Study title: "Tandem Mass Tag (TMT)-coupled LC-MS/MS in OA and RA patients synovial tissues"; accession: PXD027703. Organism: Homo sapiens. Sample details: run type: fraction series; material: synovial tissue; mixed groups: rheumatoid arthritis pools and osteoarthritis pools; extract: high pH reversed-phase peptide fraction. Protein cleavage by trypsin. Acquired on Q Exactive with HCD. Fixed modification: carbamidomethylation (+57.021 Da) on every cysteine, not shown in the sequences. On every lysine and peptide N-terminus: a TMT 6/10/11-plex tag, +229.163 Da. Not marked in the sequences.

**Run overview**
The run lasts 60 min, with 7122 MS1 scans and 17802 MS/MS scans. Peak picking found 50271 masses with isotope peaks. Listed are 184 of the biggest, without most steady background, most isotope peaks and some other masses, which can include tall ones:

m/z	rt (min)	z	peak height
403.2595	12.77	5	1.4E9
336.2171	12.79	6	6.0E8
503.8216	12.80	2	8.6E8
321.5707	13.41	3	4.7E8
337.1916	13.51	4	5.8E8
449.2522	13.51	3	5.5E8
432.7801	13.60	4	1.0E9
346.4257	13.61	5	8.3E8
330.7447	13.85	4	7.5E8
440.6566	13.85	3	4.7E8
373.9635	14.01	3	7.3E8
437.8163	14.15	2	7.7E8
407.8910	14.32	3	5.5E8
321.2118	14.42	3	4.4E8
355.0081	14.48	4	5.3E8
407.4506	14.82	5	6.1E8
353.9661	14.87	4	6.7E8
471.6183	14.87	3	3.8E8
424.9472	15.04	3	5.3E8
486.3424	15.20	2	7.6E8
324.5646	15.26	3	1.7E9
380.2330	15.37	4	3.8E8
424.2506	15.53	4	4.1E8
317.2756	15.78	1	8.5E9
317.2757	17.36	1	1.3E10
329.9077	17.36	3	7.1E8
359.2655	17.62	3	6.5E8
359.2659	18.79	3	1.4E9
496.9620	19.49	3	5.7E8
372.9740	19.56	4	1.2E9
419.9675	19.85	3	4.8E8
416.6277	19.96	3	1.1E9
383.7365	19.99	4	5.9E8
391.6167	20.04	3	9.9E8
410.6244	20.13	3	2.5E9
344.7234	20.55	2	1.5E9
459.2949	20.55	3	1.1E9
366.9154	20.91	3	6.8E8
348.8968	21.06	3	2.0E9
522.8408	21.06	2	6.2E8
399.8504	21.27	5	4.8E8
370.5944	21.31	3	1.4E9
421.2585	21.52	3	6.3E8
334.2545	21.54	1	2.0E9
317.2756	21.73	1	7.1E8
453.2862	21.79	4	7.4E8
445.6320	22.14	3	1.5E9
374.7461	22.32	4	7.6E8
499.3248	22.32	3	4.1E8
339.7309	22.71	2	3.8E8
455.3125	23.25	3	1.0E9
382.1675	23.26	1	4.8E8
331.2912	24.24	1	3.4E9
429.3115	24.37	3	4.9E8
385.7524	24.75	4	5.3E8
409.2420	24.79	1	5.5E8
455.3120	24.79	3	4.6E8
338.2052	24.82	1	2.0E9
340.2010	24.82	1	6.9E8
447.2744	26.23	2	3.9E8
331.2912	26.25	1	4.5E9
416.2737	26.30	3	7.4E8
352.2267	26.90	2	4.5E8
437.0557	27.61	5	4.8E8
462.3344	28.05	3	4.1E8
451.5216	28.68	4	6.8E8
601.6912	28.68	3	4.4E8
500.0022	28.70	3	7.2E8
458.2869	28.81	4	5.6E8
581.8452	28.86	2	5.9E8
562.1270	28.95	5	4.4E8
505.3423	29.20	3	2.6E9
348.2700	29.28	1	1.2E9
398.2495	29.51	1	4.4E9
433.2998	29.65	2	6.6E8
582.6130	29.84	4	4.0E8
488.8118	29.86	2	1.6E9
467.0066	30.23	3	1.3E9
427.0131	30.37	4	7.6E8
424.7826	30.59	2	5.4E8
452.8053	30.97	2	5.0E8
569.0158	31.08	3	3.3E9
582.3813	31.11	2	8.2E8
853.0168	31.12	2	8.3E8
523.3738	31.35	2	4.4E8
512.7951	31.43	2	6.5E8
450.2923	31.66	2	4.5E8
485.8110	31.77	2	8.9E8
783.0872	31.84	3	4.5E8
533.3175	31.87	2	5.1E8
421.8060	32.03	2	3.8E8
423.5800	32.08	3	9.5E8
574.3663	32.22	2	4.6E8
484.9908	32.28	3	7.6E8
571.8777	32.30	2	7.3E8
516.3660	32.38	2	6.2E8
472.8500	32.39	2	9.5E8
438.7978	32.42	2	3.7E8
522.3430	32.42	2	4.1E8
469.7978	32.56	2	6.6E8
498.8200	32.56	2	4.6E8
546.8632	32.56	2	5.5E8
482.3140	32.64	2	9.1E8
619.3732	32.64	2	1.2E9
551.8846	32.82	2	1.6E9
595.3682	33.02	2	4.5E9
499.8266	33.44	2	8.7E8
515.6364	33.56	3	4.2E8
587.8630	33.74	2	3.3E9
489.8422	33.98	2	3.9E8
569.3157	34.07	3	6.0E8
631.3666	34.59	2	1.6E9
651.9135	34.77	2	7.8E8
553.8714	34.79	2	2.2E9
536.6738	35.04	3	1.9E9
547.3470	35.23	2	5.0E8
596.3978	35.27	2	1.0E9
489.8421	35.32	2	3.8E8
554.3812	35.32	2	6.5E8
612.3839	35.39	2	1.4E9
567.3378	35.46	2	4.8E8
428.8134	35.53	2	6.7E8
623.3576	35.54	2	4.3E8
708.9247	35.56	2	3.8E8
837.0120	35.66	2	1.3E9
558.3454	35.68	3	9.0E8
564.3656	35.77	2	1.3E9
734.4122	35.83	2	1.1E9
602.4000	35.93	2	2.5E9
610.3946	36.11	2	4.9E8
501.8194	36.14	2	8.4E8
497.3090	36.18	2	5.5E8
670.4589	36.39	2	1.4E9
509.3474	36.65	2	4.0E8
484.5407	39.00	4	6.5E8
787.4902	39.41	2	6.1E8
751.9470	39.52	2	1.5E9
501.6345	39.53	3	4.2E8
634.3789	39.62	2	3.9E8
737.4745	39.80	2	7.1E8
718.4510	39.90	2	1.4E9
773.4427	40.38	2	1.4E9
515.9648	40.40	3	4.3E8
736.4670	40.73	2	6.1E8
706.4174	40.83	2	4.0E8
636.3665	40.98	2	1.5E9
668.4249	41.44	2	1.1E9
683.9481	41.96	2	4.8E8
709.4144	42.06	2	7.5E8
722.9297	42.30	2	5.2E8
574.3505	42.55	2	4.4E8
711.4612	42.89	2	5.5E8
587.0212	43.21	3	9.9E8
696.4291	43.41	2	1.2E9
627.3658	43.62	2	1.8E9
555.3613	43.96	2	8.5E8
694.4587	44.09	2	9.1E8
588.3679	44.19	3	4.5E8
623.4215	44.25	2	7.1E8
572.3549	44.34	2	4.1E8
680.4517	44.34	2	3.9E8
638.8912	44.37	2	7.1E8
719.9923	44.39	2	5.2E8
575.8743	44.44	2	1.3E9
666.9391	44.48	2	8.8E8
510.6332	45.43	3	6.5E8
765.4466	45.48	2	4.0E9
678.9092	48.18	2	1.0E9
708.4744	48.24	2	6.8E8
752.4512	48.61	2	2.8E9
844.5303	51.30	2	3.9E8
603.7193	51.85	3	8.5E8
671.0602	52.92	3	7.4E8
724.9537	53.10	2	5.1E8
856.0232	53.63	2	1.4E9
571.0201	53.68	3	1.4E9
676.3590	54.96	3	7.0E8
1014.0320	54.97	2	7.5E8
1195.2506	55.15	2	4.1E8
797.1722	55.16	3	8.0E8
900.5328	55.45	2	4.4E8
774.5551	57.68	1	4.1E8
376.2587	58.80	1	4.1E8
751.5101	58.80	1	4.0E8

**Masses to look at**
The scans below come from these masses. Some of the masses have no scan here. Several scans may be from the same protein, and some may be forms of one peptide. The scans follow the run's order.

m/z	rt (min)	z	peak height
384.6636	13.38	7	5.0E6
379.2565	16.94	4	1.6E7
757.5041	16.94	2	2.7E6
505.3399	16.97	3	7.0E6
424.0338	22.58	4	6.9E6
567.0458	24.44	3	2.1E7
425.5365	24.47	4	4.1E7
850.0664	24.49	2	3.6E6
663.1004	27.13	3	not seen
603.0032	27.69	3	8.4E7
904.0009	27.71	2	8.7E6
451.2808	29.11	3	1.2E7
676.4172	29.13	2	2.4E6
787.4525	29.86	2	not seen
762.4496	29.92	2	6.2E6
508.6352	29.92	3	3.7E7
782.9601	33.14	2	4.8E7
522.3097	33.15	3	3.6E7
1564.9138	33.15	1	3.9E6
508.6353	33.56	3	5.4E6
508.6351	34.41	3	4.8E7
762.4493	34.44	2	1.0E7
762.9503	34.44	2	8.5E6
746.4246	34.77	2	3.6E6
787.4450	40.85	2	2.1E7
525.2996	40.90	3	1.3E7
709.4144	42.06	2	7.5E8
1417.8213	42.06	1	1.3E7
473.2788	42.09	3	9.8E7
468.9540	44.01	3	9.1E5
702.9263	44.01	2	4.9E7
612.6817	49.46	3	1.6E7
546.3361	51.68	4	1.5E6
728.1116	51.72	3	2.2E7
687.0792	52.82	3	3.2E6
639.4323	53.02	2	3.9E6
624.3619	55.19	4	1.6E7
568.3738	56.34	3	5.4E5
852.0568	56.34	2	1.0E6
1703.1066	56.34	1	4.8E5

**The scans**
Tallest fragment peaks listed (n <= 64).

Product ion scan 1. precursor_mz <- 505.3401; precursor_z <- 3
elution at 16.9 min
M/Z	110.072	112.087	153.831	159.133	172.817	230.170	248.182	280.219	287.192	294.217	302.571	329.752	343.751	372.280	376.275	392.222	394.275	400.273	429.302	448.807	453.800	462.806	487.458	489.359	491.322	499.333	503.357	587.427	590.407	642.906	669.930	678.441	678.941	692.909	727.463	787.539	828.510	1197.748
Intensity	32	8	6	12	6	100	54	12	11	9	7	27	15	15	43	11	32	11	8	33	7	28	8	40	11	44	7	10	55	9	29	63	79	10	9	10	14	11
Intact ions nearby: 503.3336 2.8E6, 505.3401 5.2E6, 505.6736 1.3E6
Assignment: KVTHTLK
Probability correct: 0.99
Competing matches: nothing close
From: Stromelysin-1 (MMP3, P08254)
Annotated peaks: 376.275 -> y1 | 489.359 -> y2 | 590.407 -> y3 | 727.463 -> y4 | 828.510 -> y5 | 587.427 -> b1 | 294.217 -> b1^2 | 343.751 -> b2^2 | 787.539 -> b3 | 394.275 -> b3^2 | 462.806 -> b4^2 | 287.192 -> y3-17^2 | 453.800 -> b4-18^2 | 499.333 -> p-18^3 | 110.072 -> immonium H | 230.170 -> cleaved tag

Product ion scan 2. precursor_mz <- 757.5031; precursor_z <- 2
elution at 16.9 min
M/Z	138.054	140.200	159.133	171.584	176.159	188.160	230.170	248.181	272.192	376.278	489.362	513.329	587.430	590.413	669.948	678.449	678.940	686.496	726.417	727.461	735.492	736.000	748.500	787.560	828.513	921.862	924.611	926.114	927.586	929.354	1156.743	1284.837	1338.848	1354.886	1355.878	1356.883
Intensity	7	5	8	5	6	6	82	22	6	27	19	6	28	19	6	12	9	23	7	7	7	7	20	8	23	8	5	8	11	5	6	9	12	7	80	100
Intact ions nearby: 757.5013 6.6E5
The same neutral mass as scan 1, at another charge and at about the same time. Recurring here: scan 1's b1, y1, y2, y3, y4 and y5.
Assignment: KVTHTLK
Probability correct: 0.99
Competing matches: nothing close
From: Stromelysin-1 (MMP3, P08254)
Annotated peaks: 376.278 -> y1 | 489.362 -> y2 | 590.413 -> y3 | 727.461 -> y4 | 828.513 -> y5 | 927.586 -> y6 | 587.430 -> b1 | 686.496 -> b2 | 924.611 -> b4 | 513.329 -> b5^2 | 748.500 -> p-18^2 | 230.170 -> cleaved tag

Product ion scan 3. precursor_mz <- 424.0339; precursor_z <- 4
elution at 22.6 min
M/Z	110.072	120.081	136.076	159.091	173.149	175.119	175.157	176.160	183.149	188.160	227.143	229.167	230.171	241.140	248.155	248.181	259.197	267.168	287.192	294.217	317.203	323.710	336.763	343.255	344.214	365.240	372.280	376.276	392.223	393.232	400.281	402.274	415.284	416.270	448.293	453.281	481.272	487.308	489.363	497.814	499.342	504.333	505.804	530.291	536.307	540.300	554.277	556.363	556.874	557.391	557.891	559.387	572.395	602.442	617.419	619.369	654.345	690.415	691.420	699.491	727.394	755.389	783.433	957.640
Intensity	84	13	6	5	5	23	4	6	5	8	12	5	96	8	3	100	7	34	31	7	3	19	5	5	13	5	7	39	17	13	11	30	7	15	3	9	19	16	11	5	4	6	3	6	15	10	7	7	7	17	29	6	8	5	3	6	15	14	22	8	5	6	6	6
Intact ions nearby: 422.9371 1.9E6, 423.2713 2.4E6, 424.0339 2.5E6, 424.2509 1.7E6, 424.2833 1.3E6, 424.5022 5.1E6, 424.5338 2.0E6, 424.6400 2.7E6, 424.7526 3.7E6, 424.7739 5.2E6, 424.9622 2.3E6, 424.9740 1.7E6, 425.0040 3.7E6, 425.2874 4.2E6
Assignment: NHVGKPLLK
Probability correct: 0.99
Competing matches: nothing close
From: Protein FAM98A (FAM98A, Q8NCA5) (or a close relative)
Annotated peaks: 376.276 -> y1 | 489.363 -> y2 | 602.442 -> y3 | 699.491 -> y4 | 557.391 -> y6^2 | 344.214 -> b1 | 481.272 -> b2 | 241.140 -> b2^2 | 497.814 -> b5^2 | 453.281 -> a2 | 110.072 -> immonium H | 230.171 -> cleaved tag

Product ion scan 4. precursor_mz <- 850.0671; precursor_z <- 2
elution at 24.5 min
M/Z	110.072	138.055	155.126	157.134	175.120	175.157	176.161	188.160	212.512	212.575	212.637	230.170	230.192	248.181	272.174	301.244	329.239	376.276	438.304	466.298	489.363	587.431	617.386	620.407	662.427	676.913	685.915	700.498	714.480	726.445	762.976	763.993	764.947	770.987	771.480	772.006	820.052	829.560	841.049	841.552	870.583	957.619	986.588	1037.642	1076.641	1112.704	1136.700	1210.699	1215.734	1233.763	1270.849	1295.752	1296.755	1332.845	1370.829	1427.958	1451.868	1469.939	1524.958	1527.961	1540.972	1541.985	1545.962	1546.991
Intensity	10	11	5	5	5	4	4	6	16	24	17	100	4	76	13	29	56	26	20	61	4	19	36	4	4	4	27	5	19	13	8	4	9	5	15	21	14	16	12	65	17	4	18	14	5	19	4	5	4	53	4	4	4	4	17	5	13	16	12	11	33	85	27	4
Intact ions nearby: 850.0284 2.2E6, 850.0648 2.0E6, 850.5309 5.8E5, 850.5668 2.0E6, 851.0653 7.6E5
Assignment: KLEQLKPR
Probability correct: 0.98
Competing matches: nothing close
From: Talin-1 (TLN1, Q9Y490) (or a close relative)
Annotated peaks: 175.120 -> y1 | 272.174 -> y2 | 870.583 -> y5 | 1112.704 -> y7 | 587.431 -> b1 | 829.560 -> b3 | 957.619 -> b4 | 1427.958 -> b6 | 714.480 -> b6^2 | 841.552 -> p-17^2 | 230.170 -> cleaved tag

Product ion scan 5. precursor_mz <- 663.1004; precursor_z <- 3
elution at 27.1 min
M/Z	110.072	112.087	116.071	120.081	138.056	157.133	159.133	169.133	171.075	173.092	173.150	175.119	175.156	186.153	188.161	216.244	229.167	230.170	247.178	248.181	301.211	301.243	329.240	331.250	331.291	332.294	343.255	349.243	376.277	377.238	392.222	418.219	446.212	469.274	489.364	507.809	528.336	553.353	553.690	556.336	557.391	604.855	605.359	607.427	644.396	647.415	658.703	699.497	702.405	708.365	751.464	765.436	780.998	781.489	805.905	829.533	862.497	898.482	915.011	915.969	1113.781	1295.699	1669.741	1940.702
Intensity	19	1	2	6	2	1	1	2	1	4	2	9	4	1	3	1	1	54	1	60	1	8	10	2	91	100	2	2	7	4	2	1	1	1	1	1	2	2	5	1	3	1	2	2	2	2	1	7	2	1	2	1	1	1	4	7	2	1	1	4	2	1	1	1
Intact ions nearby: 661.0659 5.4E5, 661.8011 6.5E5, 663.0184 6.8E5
Assignment: VPPNHVGKPLLK selected as M+1
Probability correct: 0.75
Competing matches: nothing close
From: Protein FAM98A (FAM98A, Q8NCA5), if the peptide is right
Annotated peaks: 376.277 -> y1 | 489.364 -> y2 | 699.497 -> y4 | 1113.781 -> y6 | 557.391 -> y6^2 | 780.998 -> y10^2 | 829.533 -> y11^2 | 553.353 -> y11^3 | 329.240 -> b1 | 644.396 -> b8^2 | 301.243 -> a1 | 110.072 -> immonium H | 230.170 -> cleaved tag | 553.690 -> y11^3 M+1

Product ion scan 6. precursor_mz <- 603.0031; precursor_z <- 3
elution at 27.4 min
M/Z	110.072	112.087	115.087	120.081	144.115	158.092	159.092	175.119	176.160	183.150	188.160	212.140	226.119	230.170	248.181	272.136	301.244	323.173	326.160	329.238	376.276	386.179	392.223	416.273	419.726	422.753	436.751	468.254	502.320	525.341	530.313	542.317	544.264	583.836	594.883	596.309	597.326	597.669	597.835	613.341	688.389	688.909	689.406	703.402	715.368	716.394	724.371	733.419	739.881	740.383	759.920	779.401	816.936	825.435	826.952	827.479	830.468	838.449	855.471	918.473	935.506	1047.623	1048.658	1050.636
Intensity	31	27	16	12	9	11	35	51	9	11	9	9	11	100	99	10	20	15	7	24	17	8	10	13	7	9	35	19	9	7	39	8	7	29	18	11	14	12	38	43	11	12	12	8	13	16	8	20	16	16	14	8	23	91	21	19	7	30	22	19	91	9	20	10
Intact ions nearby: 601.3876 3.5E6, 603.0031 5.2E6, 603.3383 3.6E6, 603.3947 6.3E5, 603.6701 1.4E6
Assignment: VSNWRPPQPINNR
Probability correct: 0.99
Competing matches: nothing close
From: Carbonic anhydrase 3 (CA3, P07451)
Annotated peaks: 175.119 -> y1 | 613.341 -> y5 | 838.449 -> y7 | 419.726 -> y7^2 | 935.506 -> y8 | 468.254 -> y8^2 | 739.881 -> y12^2 | 329.238 -> b1 | 416.273 -> b2 | 530.313 -> b3 | 716.394 -> b4 | 436.751 -> b5^2 | 597.835 -> b8^2 | 759.920 -> b11^2 | 816.936 -> b12^2 | 158.092 -> y1-17 | 272.136 -> y2-17 | 386.179 -> y3-17 | 596.309 -> y5-17 | 724.371 -> y6-17 | 918.473 -> y8-17 | 855.471 -> b5-17 | 301.244 -> a1 | 502.320 -> a3 | 597.326 -> p-17^3 | 226.119 -> internal PQ | 323.173 -> internal PPQ | 544.264 -> internal SNWR | 112.087 -> immonium R-17 | 159.092 -> immonium W | 230.170 -> cleaved tag | 740.383 -> y12^2 M+1

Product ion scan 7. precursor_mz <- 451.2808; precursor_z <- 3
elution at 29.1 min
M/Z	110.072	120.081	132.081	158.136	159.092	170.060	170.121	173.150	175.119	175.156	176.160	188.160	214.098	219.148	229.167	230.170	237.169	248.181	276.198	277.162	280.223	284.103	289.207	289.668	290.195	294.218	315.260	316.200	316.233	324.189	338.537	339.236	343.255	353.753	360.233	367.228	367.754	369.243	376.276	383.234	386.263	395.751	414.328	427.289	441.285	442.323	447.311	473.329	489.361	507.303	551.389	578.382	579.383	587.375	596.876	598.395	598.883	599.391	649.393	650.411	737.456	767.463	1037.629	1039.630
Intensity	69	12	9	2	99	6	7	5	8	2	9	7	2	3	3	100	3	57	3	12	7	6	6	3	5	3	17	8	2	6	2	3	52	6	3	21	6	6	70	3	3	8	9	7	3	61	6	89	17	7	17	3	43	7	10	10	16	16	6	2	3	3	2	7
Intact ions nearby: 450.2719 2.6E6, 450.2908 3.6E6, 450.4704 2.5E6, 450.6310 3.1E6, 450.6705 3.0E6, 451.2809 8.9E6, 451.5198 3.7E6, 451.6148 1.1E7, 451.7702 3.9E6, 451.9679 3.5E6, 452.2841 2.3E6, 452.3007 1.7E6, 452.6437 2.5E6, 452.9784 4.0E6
Assignment: LVHWNPK
Probability correct: 0.95
Competing matches: nothing close
From: Carbonic anhydrase 3 (CA3, P07451)
Annotated peaks: 376.276 -> y1 | 473.329 -> y2 | 237.169 -> y2^2 | 587.375 -> y3 | 343.255 -> b1 | 442.323 -> b2 | 579.383 -> b3 | 290.195 -> b3^2 | 383.234 -> b4^2 | 315.260 -> a1 | 414.328 -> a2 | 551.389 -> a3 | 110.072 -> immonium H | 159.092 -> immonium W | 230.170 -> cleaved tag

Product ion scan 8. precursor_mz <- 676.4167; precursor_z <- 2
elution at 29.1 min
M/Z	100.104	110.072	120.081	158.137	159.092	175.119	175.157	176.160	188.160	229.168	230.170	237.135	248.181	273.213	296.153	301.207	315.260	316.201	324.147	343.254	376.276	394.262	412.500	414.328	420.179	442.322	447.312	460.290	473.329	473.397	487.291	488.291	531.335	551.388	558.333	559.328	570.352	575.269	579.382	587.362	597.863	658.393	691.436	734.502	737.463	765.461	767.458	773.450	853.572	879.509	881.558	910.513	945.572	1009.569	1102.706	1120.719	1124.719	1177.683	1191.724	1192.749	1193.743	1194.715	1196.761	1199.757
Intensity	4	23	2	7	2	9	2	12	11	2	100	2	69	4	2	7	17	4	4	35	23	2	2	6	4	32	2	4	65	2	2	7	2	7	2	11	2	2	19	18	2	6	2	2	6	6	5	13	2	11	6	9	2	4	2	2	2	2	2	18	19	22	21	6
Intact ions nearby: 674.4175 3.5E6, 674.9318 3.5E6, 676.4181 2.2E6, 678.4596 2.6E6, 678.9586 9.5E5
The same neutral mass as scan 7, at another charge and at about the same time. The peaks in common include scan 7's b1, b2, b3, y1 and y2.
Assignment: LVHWNPK
Probability correct: 0.99
Competing matches: nothing close
From: Carbonic anhydrase 3 (CA3, P07451)
Annotated peaks: 376.276 -> y1 | 473.329 -> y2 | 773.450 -> y4 | 910.513 -> y5 | 343.254 -> b1 | 442.322 -> b2 | 579.382 -> b3 | 765.461 -> b4 | 879.509 -> b5 | 315.260 -> a1 | 414.328 -> a2 | 551.388 -> a3 | 737.463 -> a4 | 237.135 -> internal VH | 296.153 -> internal HW-28 | 324.147 -> internal HW | 110.072 -> immonium H | 159.092 -> immonium W | 230.170 -> cleaved tag

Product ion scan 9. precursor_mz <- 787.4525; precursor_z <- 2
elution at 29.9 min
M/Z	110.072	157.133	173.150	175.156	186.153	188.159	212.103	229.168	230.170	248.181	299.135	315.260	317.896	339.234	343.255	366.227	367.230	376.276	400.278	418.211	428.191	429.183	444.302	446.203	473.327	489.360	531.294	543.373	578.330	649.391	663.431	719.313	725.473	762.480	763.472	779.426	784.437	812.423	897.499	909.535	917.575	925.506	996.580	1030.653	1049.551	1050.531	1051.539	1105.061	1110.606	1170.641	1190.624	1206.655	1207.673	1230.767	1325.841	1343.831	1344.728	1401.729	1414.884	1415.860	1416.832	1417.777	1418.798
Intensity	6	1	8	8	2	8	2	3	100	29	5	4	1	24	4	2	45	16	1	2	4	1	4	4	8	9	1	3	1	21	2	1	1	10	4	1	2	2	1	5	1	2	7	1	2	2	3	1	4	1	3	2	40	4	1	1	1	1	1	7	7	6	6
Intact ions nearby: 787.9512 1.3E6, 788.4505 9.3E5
Assignment: HPNSFICLK
Probability correct: 0.99
Competing matches: nothing close
From: Mimecan (OGN, P20774)
Annotated peaks: 376.276 -> y1 | 489.360 -> y2 | 649.391 -> y3 | 762.480 -> y4 | 909.535 -> y5 | 996.580 -> y6 | 1110.606 -> y7 | 1207.673 -> y8 | 367.230 -> b1 | 578.330 -> b3 | 812.423 -> b5 | 925.506 -> b6 | 1190.624 -> y8-17 | 339.234 -> a1 | 784.437 -> a5 | 212.103 -> internal PN | 299.135 -> internal PNS | 446.203 -> internal PNSF | 110.072 -> immonium H | 230.170 -> cleaved tag

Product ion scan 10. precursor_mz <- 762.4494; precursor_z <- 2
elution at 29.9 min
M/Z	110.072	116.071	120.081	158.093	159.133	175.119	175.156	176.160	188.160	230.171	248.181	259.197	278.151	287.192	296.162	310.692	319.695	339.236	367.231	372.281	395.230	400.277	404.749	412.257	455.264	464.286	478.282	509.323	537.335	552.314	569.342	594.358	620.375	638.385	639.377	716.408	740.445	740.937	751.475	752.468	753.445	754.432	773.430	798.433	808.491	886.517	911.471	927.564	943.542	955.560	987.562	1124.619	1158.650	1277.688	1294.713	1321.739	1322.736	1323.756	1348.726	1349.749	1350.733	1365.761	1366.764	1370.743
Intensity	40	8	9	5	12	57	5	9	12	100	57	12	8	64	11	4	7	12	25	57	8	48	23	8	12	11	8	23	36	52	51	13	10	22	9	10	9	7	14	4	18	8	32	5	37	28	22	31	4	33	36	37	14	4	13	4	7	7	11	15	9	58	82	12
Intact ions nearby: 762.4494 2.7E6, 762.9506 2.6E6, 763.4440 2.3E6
Assignment: GIHTLGFPPTVR
Probability correct: 0.99
Competing matches: nothing close
From: Stromelysin-1 (MMP3, P08254)
Annotated peaks: 175.119 -> y1 | 569.342 -> y5 | 716.408 -> y6 | 773.430 -> y7 | 886.517 -> y8 | 987.562 -> y9 | 1124.619 -> y10 | 287.192 -> b1 | 400.277 -> b2 | 537.335 -> b3 | 638.385 -> b4 | 751.475 -> b5 | 808.491 -> b6 | 404.749 -> b6^2 | 955.560 -> b7 | 478.282 -> b7^2 | 158.093 -> y1-17 | 455.264 -> y4-17 | 552.314 -> y5-17 | 620.375 -> b4-18 | 259.197 -> a1 | 372.281 -> a2 | 927.564 -> a7 | 753.445 -> p-18^2 | 278.151 -> internal PPT-18 | 296.162 -> internal PPT | 395.230 -> internal PPTV | 110.072 -> immonium H | 120.081 -> immonium F | 230.171 -> cleaved tag

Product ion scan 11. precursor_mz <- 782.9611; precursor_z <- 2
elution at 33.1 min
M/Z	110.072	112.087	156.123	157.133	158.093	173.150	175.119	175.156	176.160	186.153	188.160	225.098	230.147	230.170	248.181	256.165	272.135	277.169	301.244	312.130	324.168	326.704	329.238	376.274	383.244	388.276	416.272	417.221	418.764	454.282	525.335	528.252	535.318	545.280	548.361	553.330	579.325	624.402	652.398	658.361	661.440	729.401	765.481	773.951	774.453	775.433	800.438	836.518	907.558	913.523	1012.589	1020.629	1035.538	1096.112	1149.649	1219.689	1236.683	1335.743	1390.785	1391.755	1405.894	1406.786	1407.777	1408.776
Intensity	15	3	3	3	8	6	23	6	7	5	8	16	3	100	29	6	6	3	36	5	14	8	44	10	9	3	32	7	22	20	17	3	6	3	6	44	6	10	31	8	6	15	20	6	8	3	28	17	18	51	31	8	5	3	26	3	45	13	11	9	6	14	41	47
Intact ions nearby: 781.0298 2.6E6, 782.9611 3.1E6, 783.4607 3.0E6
Assignment: VSHVLAALQAGNR
Probability correct: 0.99
Competing matches: nothing close
From: Talin-1 (TLN1, Q9Y490)
Annotated peaks: 175.119 -> y1 | 417.221 -> y4 | 545.280 -> y5 | 658.361 -> y6 | 729.401 -> y7 | 800.438 -> y8 | 913.523 -> y9 | 1012.589 -> y10 | 1149.649 -> y11 | 1236.683 -> y12 | 329.238 -> b1 | 416.272 -> b2 | 553.330 -> b3 | 652.398 -> b4 | 765.481 -> b5 | 836.518 -> b6 | 418.764 -> b6^2 | 907.558 -> b7 | 454.282 -> b7^2 | 158.093 -> y1-17 | 272.135 -> y2-17 | 528.252 -> y5-17 | 535.318 -> b3-18 | 301.244 -> a1 | 388.276 -> a2 | 525.335 -> a3 | 624.402 -> a4 | 773.951 -> p-18^2 | 774.453 -> p-17^2 | 225.098 -> internal SH | 256.165 -> internal LAA | 324.168 -> internal SHV | 110.072 -> immonium H | 112.087 -> immonium R-17 | 230.170 -> cleaved tag

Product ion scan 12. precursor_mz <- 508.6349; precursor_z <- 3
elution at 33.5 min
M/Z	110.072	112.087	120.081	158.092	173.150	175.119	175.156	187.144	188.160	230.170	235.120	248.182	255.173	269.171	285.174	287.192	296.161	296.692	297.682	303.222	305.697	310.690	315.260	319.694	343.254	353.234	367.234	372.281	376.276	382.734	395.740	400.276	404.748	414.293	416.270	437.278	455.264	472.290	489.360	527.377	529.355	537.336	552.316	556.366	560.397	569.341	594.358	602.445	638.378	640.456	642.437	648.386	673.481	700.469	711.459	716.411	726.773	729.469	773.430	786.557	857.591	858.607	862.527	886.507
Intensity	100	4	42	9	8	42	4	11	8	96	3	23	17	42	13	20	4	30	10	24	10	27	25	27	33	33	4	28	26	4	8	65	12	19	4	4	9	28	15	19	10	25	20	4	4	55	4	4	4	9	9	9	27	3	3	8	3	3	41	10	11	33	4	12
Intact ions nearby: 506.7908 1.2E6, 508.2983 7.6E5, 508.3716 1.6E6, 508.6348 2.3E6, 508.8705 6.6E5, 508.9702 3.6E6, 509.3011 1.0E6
The same neutral mass as scan 10, at another charge, but 4 min later. The peaks in common include that scan's b3, b4, b6^2, y1, y5, y6, y7 and y8.
Assignment: GIHTLGFPPTVR
Probability correct: 0.99
Competing matches: nothing close
From: Stromelysin-1 (MMP3, P08254)
Annotated peaks: 175.119 -> y1 | 472.290 -> y4 | 569.341 -> y5 | 285.174 -> y5^2 | 716.411 -> y6 | 773.430 -> y7 | 886.507 -> y8 | 287.192 -> b1 | 400.276 -> b2 | 537.336 -> b3 | 269.171 -> b3^2 | 638.378 -> b4 | 319.694 -> b4^2 | 404.748 -> b6^2 | 158.092 -> y1-17 | 455.264 -> y4-17 | 552.316 -> y5-17 | 310.690 -> b4-18^2 | 367.234 -> b5-18^2 | 395.740 -> b6-18^2 | 372.281 -> a2 | 296.161 -> internal PPT | 110.072 -> immonium H | 112.087 -> immonium R-17 | 120.081 -> immonium F | 230.170 -> cleaved tag

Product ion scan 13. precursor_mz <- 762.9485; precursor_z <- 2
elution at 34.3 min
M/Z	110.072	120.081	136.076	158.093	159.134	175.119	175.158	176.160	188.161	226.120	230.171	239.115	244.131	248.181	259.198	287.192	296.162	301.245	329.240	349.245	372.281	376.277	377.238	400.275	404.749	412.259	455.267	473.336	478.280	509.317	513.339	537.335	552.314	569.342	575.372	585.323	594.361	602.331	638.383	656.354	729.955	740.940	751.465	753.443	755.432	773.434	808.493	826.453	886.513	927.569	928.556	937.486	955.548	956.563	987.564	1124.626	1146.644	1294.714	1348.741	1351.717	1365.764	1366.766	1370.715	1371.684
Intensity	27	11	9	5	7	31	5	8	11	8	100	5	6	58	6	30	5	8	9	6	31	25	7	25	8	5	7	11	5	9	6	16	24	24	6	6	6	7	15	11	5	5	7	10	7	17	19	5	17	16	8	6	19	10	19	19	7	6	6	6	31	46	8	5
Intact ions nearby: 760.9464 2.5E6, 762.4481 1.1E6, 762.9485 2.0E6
Assignment: GIHTLGFPPTVR selected as M+1
Probability correct: 0.99
Competing matches: nothing close
From: Stromelysin-1 (MMP3, P08254)
Annotated peaks: 175.119 -> y1 | 569.342 -> y5 | 773.434 -> y7 | 886.513 -> y8 | 987.564 -> y9 | 1124.626 -> y10 | 287.192 -> b1 | 400.275 -> b2 | 537.335 -> b3 | 638.383 -> b4 | 751.465 -> b5 | 808.493 -> b6 | 404.749 -> b6^2 | 955.548 -> b7 | 478.280 -> b7^2 | 158.093 -> y1-17 | 455.267 -> y4-17 | 552.314 -> y5-17 | 755.432 -> y7-18 | 259.198 -> a1 | 372.281 -> a2 | 927.569 -> a7 | 753.443 -> p-18^2 | 239.115 -> internal HT | 296.162 -> internal PPT | 110.072 -> immonium H | 120.081 -> immonium F | 230.171 -> cleaved tag

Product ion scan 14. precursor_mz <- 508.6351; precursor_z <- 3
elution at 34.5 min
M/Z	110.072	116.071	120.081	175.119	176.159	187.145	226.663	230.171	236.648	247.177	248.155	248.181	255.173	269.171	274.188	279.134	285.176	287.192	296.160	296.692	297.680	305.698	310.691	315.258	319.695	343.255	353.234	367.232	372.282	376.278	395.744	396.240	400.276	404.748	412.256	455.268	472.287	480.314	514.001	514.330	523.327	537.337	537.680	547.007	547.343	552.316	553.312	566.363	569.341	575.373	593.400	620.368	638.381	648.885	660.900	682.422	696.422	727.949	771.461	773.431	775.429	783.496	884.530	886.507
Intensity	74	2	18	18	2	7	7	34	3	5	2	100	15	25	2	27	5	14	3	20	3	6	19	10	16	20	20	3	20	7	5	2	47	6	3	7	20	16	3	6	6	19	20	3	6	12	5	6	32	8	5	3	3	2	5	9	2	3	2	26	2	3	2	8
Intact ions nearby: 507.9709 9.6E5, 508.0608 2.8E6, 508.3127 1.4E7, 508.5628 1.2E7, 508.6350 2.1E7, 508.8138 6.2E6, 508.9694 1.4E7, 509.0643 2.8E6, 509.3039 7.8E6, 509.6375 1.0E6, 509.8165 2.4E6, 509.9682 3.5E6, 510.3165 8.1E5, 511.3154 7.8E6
The same precursor as scan 12. Recurring here: that scan's b4^2, b6^2, y1, y4, y5, y5^2, y7 and y8.
Assignment: GIHTLGFPPTVR
Probability correct: 0.99
Competing matches: nothing close
From: Stromelysin-1 (MMP3, P08254)
Annotated peaks: 175.119 -> y1 | 274.188 -> y2 | 472.287 -> y4 | 236.648 -> y4^2 | 569.341 -> y5 | 285.176 -> y5^2 | 773.431 -> y7 | 886.507 -> y8 | 287.192 -> b1 | 400.276 -> b2 | 537.337 -> b3 | 269.171 -> b3^2 | 638.381 -> b4 | 319.695 -> b4^2 | 404.748 -> b6^2 | 552.316 -> y5-17 | 620.368 -> b4-18 | 310.691 -> b4-18^2 | 367.232 -> b5-18^2 | 395.744 -> b6-18^2 | 372.282 -> a2 | 296.160 -> internal PPT | 110.072 -> immonium H | 120.081 -> immonium F | 230.171 -> cleaved tag

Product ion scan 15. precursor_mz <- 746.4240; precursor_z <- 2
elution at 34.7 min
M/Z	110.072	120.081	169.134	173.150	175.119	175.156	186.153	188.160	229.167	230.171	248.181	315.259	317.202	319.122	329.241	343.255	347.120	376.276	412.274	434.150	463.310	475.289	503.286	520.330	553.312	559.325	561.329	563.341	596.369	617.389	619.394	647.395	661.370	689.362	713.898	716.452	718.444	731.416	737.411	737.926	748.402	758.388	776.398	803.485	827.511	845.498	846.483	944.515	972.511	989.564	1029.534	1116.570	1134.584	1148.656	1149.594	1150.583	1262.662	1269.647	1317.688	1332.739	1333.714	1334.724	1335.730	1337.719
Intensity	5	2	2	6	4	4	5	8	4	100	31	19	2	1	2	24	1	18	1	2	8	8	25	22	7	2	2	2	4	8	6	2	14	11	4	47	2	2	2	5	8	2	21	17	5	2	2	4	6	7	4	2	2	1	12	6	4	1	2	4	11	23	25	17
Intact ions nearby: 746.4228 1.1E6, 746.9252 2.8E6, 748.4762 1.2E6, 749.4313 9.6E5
Assignment: LCWSPVGSK
Probability correct: 0.99
Competing matches: nothing close
From: Prolyl endopeptidase FAP (FAP, Q12884)
Annotated peaks: 376.276 -> y1 | 463.310 -> y2 | 520.330 -> y3 | 619.394 -> y4 | 716.452 -> y5 | 803.485 -> y6 | 989.564 -> y7 | 1149.594 -> y8 | 343.255 -> b1 | 503.286 -> b2 | 689.362 -> b3 | 776.398 -> b4 | 972.511 -> b6 | 1029.534 -> b7 | 1116.570 -> b8 | 758.388 -> b4-18 | 315.259 -> a1 | 475.289 -> a2 | 661.370 -> a3 | 748.402 -> a4 | 319.122 -> internal CW-28 | 347.120 -> internal CW | 434.150 -> internal CWS | 230.171 -> cleaved tag

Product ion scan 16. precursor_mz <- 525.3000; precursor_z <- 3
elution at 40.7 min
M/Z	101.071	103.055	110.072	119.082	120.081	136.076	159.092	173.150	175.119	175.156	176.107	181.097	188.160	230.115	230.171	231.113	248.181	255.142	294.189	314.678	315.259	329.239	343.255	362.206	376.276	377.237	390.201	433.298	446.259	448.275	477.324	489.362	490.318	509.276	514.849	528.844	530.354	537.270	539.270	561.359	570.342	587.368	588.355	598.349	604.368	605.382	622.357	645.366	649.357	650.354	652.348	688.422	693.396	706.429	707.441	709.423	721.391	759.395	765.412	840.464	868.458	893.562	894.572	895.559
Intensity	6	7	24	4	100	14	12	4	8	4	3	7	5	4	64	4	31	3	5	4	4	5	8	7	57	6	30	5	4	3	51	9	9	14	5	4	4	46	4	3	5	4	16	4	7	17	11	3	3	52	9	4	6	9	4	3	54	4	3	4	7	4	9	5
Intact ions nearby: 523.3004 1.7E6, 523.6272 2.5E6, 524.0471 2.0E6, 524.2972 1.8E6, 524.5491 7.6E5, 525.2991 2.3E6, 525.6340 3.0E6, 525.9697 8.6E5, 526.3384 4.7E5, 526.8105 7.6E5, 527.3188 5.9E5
Assignment: CFLAFTQTK
Probability correct: 0.99
Competing matches: nothing close
From: Tetranectin (CLEC3B, P05452)
Annotated peaks: 376.276 -> y1 | 477.324 -> y2 | 605.382 -> y3 | 706.429 -> y4 | 390.201 -> b1 | 537.270 -> b2 | 650.354 -> b3 | 721.391 -> b4 | 868.458 -> b5 | 587.368 -> y3-18 | 588.355 -> y3-17 | 294.189 -> y3-18^2 | 688.422 -> y4-18 | 362.206 -> a1 | 509.276 -> a2 | 622.357 -> a3 | 693.396 -> a4 | 840.464 -> a5 | 230.115 -> internal TQ | 101.071 -> immonium Q | 120.081 -> immonium F | 230.171 -> cleaved tag

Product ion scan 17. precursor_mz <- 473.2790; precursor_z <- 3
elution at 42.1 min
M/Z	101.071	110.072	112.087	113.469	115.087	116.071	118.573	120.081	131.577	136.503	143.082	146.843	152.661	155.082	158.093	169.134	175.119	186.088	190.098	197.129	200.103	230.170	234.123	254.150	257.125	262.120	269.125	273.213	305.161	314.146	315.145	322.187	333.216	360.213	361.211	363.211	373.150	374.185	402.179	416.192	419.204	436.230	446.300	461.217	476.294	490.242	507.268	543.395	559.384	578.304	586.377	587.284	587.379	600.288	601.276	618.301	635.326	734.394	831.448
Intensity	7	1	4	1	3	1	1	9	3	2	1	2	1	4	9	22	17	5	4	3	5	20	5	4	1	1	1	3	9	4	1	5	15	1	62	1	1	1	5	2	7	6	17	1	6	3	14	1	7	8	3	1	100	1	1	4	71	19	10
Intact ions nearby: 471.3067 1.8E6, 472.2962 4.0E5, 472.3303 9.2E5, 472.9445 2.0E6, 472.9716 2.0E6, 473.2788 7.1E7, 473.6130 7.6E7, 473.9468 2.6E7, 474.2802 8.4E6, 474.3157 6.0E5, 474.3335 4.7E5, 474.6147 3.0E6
Assignment: MILPVGAANFR
Probability correct: 0.99
Competing matches: nothing close
From: Alpha-enolase (ENO1, P06733)
Annotated peaks: 175.119 -> y1 | 322.187 -> y2 | 436.230 -> y3 | 507.268 -> y4 | 578.304 -> y5 | 635.326 -> y6 | 734.394 -> y7 | 831.448 -> y8 | 361.211 -> b1 | 587.379 -> b3 | 158.093 -> y1-17 | 305.161 -> y2-17 | 419.204 -> y3-17 | 490.242 -> y4-17 | 618.301 -> y6-17 | 333.216 -> a1 | 446.300 -> a2 | 559.384 -> a3 | 115.087 -> internal AA-28 | 143.082 -> internal AA | 169.134 -> internal PV-28 | 186.088 -> internal AN | 197.129 -> internal PV | 200.103 -> internal GAA | 234.123 -> internal NF-28 | 254.150 -> internal PVG | 257.125 -> internal AAN | 262.120 -> internal NF | 314.146 -> internal GAAN | 112.087 -> immonium R-17 | 120.081 -> immonium F | 230.170 -> cleaved tag

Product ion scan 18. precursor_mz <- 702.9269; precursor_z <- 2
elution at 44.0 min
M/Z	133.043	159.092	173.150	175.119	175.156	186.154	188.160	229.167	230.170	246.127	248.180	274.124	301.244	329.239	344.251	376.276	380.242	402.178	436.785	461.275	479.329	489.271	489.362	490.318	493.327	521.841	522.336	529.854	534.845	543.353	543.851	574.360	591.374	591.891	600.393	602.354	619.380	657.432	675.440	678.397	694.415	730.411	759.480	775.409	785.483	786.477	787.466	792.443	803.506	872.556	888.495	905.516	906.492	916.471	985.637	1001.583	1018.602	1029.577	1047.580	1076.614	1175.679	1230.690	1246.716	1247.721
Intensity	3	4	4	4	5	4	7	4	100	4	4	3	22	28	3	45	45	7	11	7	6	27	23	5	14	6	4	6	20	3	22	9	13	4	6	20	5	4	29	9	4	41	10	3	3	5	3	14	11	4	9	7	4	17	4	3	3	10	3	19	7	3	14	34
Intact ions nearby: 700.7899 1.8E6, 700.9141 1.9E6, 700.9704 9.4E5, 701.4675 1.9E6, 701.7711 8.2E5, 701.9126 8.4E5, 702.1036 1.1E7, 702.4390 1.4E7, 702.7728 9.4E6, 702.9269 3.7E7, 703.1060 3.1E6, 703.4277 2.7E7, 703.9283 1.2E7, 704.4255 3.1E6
Assignment: VCLQWLK
Probability correct: 0.99
Competing matches: nothing close
From: Prolyl endopeptidase FAP (FAP, Q12884)
Annotated peaks: 376.276 -> y1 | 489.362 -> y2 | 675.440 -> y3 | 803.506 -> y4 | 1076.614 -> y6 | 329.239 -> b1 | 489.271 -> b2 | 602.354 -> b3 | 730.411 -> b4 | 1029.577 -> b6 | 657.432 -> y3-18 | 785.483 -> y4-18 | 786.477 -> y4-17 | 301.244 -> a1 | 461.275 -> a2 | 574.360 -> a3 | 1001.583 -> a6 | 694.415 -> p-17^2 | 402.178 -> internal CLQ | 133.043 -> immonium C(cam) | 159.092 -> immonium W | 230.170 -> cleaved tag
Probable co-eluting peptide: KGDILTLLNSTNK, charge 3, m/z 702.10; its peaks: 490.318 -> y2 | 678.397 -> y4 | 759.480 -> b3 | 792.443 -> y5 | 872.556 -> b4

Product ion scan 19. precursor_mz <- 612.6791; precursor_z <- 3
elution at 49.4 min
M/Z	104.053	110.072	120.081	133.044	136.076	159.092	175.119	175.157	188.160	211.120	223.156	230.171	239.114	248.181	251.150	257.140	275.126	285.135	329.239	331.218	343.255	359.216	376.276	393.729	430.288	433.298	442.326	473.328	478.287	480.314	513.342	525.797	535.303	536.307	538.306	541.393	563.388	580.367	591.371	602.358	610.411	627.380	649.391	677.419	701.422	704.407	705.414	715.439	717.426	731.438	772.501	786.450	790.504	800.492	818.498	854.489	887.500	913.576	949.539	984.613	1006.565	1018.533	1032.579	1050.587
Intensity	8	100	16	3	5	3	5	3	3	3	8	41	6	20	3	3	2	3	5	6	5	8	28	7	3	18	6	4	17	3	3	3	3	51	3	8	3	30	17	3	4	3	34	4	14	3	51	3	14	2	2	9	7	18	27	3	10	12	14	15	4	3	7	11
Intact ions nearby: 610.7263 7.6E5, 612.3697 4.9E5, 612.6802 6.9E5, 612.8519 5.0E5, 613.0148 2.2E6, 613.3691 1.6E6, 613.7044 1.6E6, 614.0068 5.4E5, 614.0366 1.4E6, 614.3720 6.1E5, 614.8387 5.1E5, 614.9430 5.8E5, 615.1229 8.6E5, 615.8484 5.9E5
Assignment: TFINLMTHICK
Probability correct: 0.99
Competing matches: nothing close
From: V-type proton ATPase subunit H (ATP6V1H, Q9UI12)
Annotated peaks: 376.276 -> y1 | 536.307 -> y2 | 649.391 -> y3 | 786.450 -> y4 | 393.729 -> y4^2 | 887.500 -> y5 | 1018.533 -> y6 | 331.218 -> b1 | 478.287 -> b2 | 591.371 -> b3 | 705.414 -> b4 | 818.498 -> b5 | 949.539 -> b6 | 1050.587 -> b7 | 800.492 -> b5-18 | 1032.579 -> b7-18 | 677.419 -> a4 | 790.504 -> a5 | 211.120 -> internal TH-28 | 223.156 -> internal HI-28 | 239.114 -> internal TH | 251.150 -> internal HI | 104.053 -> immonium M | 110.072 -> immonium H | 120.081 -> immonium F | 133.044 -> immonium C(cam) | 230.171 -> cleaved tag

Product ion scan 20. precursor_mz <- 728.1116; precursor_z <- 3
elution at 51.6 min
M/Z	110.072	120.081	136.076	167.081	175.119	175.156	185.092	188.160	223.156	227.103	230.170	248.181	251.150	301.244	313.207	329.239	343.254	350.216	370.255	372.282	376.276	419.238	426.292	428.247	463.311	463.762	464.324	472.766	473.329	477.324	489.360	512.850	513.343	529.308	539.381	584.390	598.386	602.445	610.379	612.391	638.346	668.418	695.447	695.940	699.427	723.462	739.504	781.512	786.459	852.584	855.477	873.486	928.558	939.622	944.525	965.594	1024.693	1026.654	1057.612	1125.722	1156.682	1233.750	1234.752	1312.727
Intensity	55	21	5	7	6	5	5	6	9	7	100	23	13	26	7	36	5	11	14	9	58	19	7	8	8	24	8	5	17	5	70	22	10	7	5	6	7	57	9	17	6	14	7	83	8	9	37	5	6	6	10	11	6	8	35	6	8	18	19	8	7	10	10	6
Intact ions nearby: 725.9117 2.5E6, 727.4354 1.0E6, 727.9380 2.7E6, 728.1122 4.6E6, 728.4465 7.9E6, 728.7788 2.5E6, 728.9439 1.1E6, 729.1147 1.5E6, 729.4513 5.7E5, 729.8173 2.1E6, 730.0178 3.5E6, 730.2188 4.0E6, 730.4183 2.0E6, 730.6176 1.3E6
Assignment: VPSVSSSALVSSLHLLK
Probability correct: 0.99
Competing matches: nothing close
From: Coatomer subunit gamma-1 (COPG1, Q9Y678)
Annotated peaks: 376.276 -> y1 | 489.360 -> y2 | 602.445 -> y3 | 739.504 -> y4 | 370.255 -> y4^2 | 852.584 -> y5 | 939.622 -> y6 | 1026.654 -> y7 | 1125.722 -> y8 | 329.239 -> b1 | 426.292 -> b2 | 612.391 -> b4 | 699.427 -> b5 | 786.459 -> b6 | 873.486 -> b7 | 944.525 -> b8 | 1057.612 -> b9 | 1156.682 -> b10 | 855.477 -> b7-18 | 1312.727 -> b12-18 | 301.244 -> a1 | 167.081 -> internal PS-18 | 185.092 -> internal PS | 223.156 -> internal LH-28 | 251.150 -> internal LH | 110.072 -> immonium H | 230.170 -> cleaved tag

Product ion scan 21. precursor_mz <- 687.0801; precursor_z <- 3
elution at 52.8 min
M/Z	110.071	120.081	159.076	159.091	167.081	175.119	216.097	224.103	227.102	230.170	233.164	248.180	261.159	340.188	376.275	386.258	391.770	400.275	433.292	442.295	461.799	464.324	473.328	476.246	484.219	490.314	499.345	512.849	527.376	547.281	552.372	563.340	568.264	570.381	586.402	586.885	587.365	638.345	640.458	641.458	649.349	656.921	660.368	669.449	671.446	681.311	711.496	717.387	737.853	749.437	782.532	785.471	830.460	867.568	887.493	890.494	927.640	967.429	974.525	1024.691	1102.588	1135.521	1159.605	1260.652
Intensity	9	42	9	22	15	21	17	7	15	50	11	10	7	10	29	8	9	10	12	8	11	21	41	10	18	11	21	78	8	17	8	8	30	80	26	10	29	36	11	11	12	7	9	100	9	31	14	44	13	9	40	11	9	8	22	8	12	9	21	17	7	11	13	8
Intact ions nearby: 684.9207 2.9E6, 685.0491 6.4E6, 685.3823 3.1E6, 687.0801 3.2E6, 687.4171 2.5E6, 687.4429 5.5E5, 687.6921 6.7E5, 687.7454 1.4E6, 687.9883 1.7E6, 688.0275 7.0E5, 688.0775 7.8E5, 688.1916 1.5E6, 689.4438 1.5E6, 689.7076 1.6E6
Assignment: LALIAASQSFLQPGGK
Probability correct: 0.99
Competing matches: nothing close
From: Talin-1 (TLN1, Q9Y490)
Annotated peaks: 376.275 -> y1 | 433.292 -> y2 | 490.314 -> y3 | 587.365 -> y4 | 527.376 -> b3 | 640.458 -> b4 | 711.496 -> b5 | 782.532 -> b6 | 120.081 -> immonium F | 230.170 -> cleaved tag

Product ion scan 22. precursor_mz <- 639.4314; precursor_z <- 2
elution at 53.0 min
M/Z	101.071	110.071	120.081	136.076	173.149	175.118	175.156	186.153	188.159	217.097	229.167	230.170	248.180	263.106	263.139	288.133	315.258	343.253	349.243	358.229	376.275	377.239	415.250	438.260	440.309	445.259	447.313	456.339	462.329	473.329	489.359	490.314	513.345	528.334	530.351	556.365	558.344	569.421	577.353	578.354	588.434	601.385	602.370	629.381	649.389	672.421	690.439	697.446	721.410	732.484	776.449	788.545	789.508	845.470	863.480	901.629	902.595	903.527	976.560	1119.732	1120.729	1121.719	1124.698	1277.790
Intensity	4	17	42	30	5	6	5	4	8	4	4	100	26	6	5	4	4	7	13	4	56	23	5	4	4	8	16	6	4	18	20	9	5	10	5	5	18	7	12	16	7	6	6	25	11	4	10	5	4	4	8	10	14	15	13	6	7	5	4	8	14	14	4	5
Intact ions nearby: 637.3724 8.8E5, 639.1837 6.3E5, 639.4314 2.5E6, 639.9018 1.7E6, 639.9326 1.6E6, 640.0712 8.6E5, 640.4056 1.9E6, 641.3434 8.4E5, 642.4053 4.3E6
Assignment: FISLVLK
Probability correct: 0.30
Competing matches: FLSIVLK, 0.30; FLVTVIK, 0.30
From: Serine/threonine-protein kinase Nek11 (NEK11, Q8NG66) (or a close relative), if the peptide is right
Annotated peaks (first sequence): 376.275 -> y1 | 489.359 -> y2 | 588.434 -> y3 | 788.545 -> y5 | 901.629 -> y6 | 377.239 -> b1 | 577.353 -> b3 | 690.439 -> b4 | 789.508 -> b5 | 902.595 -> b6 | 672.421 -> b4-18 | 349.243 -> a1 | 462.329 -> a2 | 120.081 -> immonium F | 230.170 -> cleaved tag
Probable co-eluting peptide: SAGLAFSLYQAMAK, charge 3, m/z 639.36; its peaks: 445.259 -> b3 | 447.313 -> y2 | 558.344 -> b4 | 578.354 -> y3 | 629.381 -> b5 | 649.389 -> y4 | 776.449 -> b6 | 863.480 -> b7

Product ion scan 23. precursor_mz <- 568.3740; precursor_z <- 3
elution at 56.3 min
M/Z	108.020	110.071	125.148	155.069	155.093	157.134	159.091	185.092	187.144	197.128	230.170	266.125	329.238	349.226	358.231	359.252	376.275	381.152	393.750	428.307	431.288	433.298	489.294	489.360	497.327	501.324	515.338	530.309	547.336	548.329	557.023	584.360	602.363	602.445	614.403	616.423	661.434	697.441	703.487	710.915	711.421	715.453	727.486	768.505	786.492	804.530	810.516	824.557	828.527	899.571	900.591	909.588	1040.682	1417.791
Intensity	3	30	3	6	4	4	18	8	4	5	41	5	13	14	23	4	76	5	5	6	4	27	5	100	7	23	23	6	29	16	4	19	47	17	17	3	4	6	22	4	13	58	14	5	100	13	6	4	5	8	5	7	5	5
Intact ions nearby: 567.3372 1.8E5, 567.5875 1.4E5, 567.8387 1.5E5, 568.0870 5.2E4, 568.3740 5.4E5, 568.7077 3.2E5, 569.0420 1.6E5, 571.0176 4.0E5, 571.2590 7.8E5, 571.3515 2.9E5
Assignment: SIATLAITTLLK
Probability correct: 0.99
Competing matches: nothing close
From: Coatomer subunit gamma-1 (COPG1, Q9Y678) (or a close relative)
Annotated peaks: 376.275 -> y1 | 489.360 -> y2 | 602.445 -> y3 | 703.487 -> y4 | 804.530 -> y5 | 501.324 -> b3 | 602.363 -> b4 | 715.453 -> b5 | 786.492 -> b6 | 899.571 -> b7 | 359.252 -> y1-17 | 900.591 -> y6-17 | 584.360 -> b4-18 | 697.441 -> b5-18 | 230.170 -> cleaved tag
Probable co-eluting peptide: VVSVLTVLHQDWLNGK, charge 4, m/z 567.34; its peaks: 428.307 -> b2 | 433.298 -> y2 | 515.338 -> b3 | 547.336 -> y3 | 614.403 -> b4 | 727.486 -> b5 | 1040.682 -> b8

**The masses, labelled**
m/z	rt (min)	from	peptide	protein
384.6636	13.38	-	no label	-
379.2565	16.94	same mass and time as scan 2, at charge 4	KVTHTLK	MMP3
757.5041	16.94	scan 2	KVTHTLK	MMP3
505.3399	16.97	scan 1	KVTHTLK	MMP3
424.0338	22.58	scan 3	NHVGKPLLK	FAM98A (or a close relative)
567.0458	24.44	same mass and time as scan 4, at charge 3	KLEQLKPR	TLN1 (or a close relative)
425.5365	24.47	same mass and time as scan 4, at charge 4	KLEQLKPR	TLN1 (or a close relative)
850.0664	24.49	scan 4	KLEQLKPR	TLN1 (or a close relative)
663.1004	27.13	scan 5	VPPNHVGKPLLK selected as M+1 (uncertain)	FAM98A, if the peptide is right
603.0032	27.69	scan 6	VSNWRPPQPINNR	CA3
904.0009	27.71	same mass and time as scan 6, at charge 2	VSNWRPPQPINNR	CA3
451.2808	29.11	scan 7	LVHWNPK	CA3
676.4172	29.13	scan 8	LVHWNPK	CA3
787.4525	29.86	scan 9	HPNSFICLK	OGN
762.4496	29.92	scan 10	GIHTLGFPPTVR	MMP3
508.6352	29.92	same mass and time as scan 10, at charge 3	GIHTLGFPPTVR	MMP3
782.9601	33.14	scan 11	VSHVLAALQAGNR	TLN1
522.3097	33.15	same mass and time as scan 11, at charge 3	VSHVLAALQAGNR	TLN1
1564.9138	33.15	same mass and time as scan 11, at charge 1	VSHVLAALQAGNR	TLN1
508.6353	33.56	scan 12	GIHTLGFPPTVR	MMP3
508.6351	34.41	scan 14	GIHTLGFPPTVR	MMP3
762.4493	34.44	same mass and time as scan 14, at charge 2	GIHTLGFPPTVR	MMP3
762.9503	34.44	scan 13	GIHTLGFPPTVR selected as M+1	MMP3
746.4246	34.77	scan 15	LCWSPVGSK	FAP
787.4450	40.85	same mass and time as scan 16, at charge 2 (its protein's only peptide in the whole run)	CFLAFTQTK	CLEC3B (rests on one peptide)
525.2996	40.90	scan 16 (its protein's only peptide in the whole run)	CFLAFTQTK	CLEC3B (rests on one peptide)
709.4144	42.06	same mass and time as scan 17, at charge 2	MILPVGAANFR	ENO1
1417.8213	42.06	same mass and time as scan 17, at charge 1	MILPVGAANFR	ENO1
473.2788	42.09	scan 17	MILPVGAANFR	ENO1
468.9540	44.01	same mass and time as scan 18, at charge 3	VCLQWLK	FAP
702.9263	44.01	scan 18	VCLQWLK	FAP
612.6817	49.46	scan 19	TFINLMTHICK	ATP6V1H
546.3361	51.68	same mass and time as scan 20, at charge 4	VPSVSSSALVSSLHLLK	COPG1
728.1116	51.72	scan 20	VPSVSSSALVSSLHLLK	COPG1
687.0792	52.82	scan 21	LALIAASQSFLQPGGK	TLN1
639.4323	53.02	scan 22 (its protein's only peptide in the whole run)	FISLVLK (only a guess)	NEK11 (or a close relative), if the peptide is right (rests on one peptide)
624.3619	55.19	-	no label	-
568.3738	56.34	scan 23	SIATLAITTLLK	COPG1 (or a close relative)
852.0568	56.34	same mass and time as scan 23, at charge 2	SIATLAITTLLK	COPG1 (or a close relative)
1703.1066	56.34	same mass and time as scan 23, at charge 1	SIATLAITTLLK	COPG1 (or a close relative)

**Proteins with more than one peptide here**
- Scans 1, 2, 10, 12, 13 and 14: 2 peptides of Stromelysin-1 (MMP3, P08254). These scans cover residues 375-386 and 464-470 of its 477 residues.
- Scans 4, 11 and 21: 3 peptides of Talin-1 (TLN1, Q9Y490). These scans cover residues 984-999, 1961-1973 and 2322-2329 of its 2541 residues. 1 of the peptides could also come from a close relative.
- Scans 6, 7 and 8: 2 peptides of Carbonic anhydrase 3 (CA3, P07451). These scans cover residues 120-126 and 241-253 of its 260 residues.
- Scans 15 and 18: 2 peptides of Prolyl endopeptidase FAP (FAP, Q12884). These scans cover residues 153-161 and 304-310 of its 760 residues.
- Scans 20 and 23: 2 peptides of Coatomer subunit gamma-1 (COPG1, Q9Y678). These scans cover residues 152-168 and 339-350 of its 874 residues. 1 of the peptides could also come from a close relative.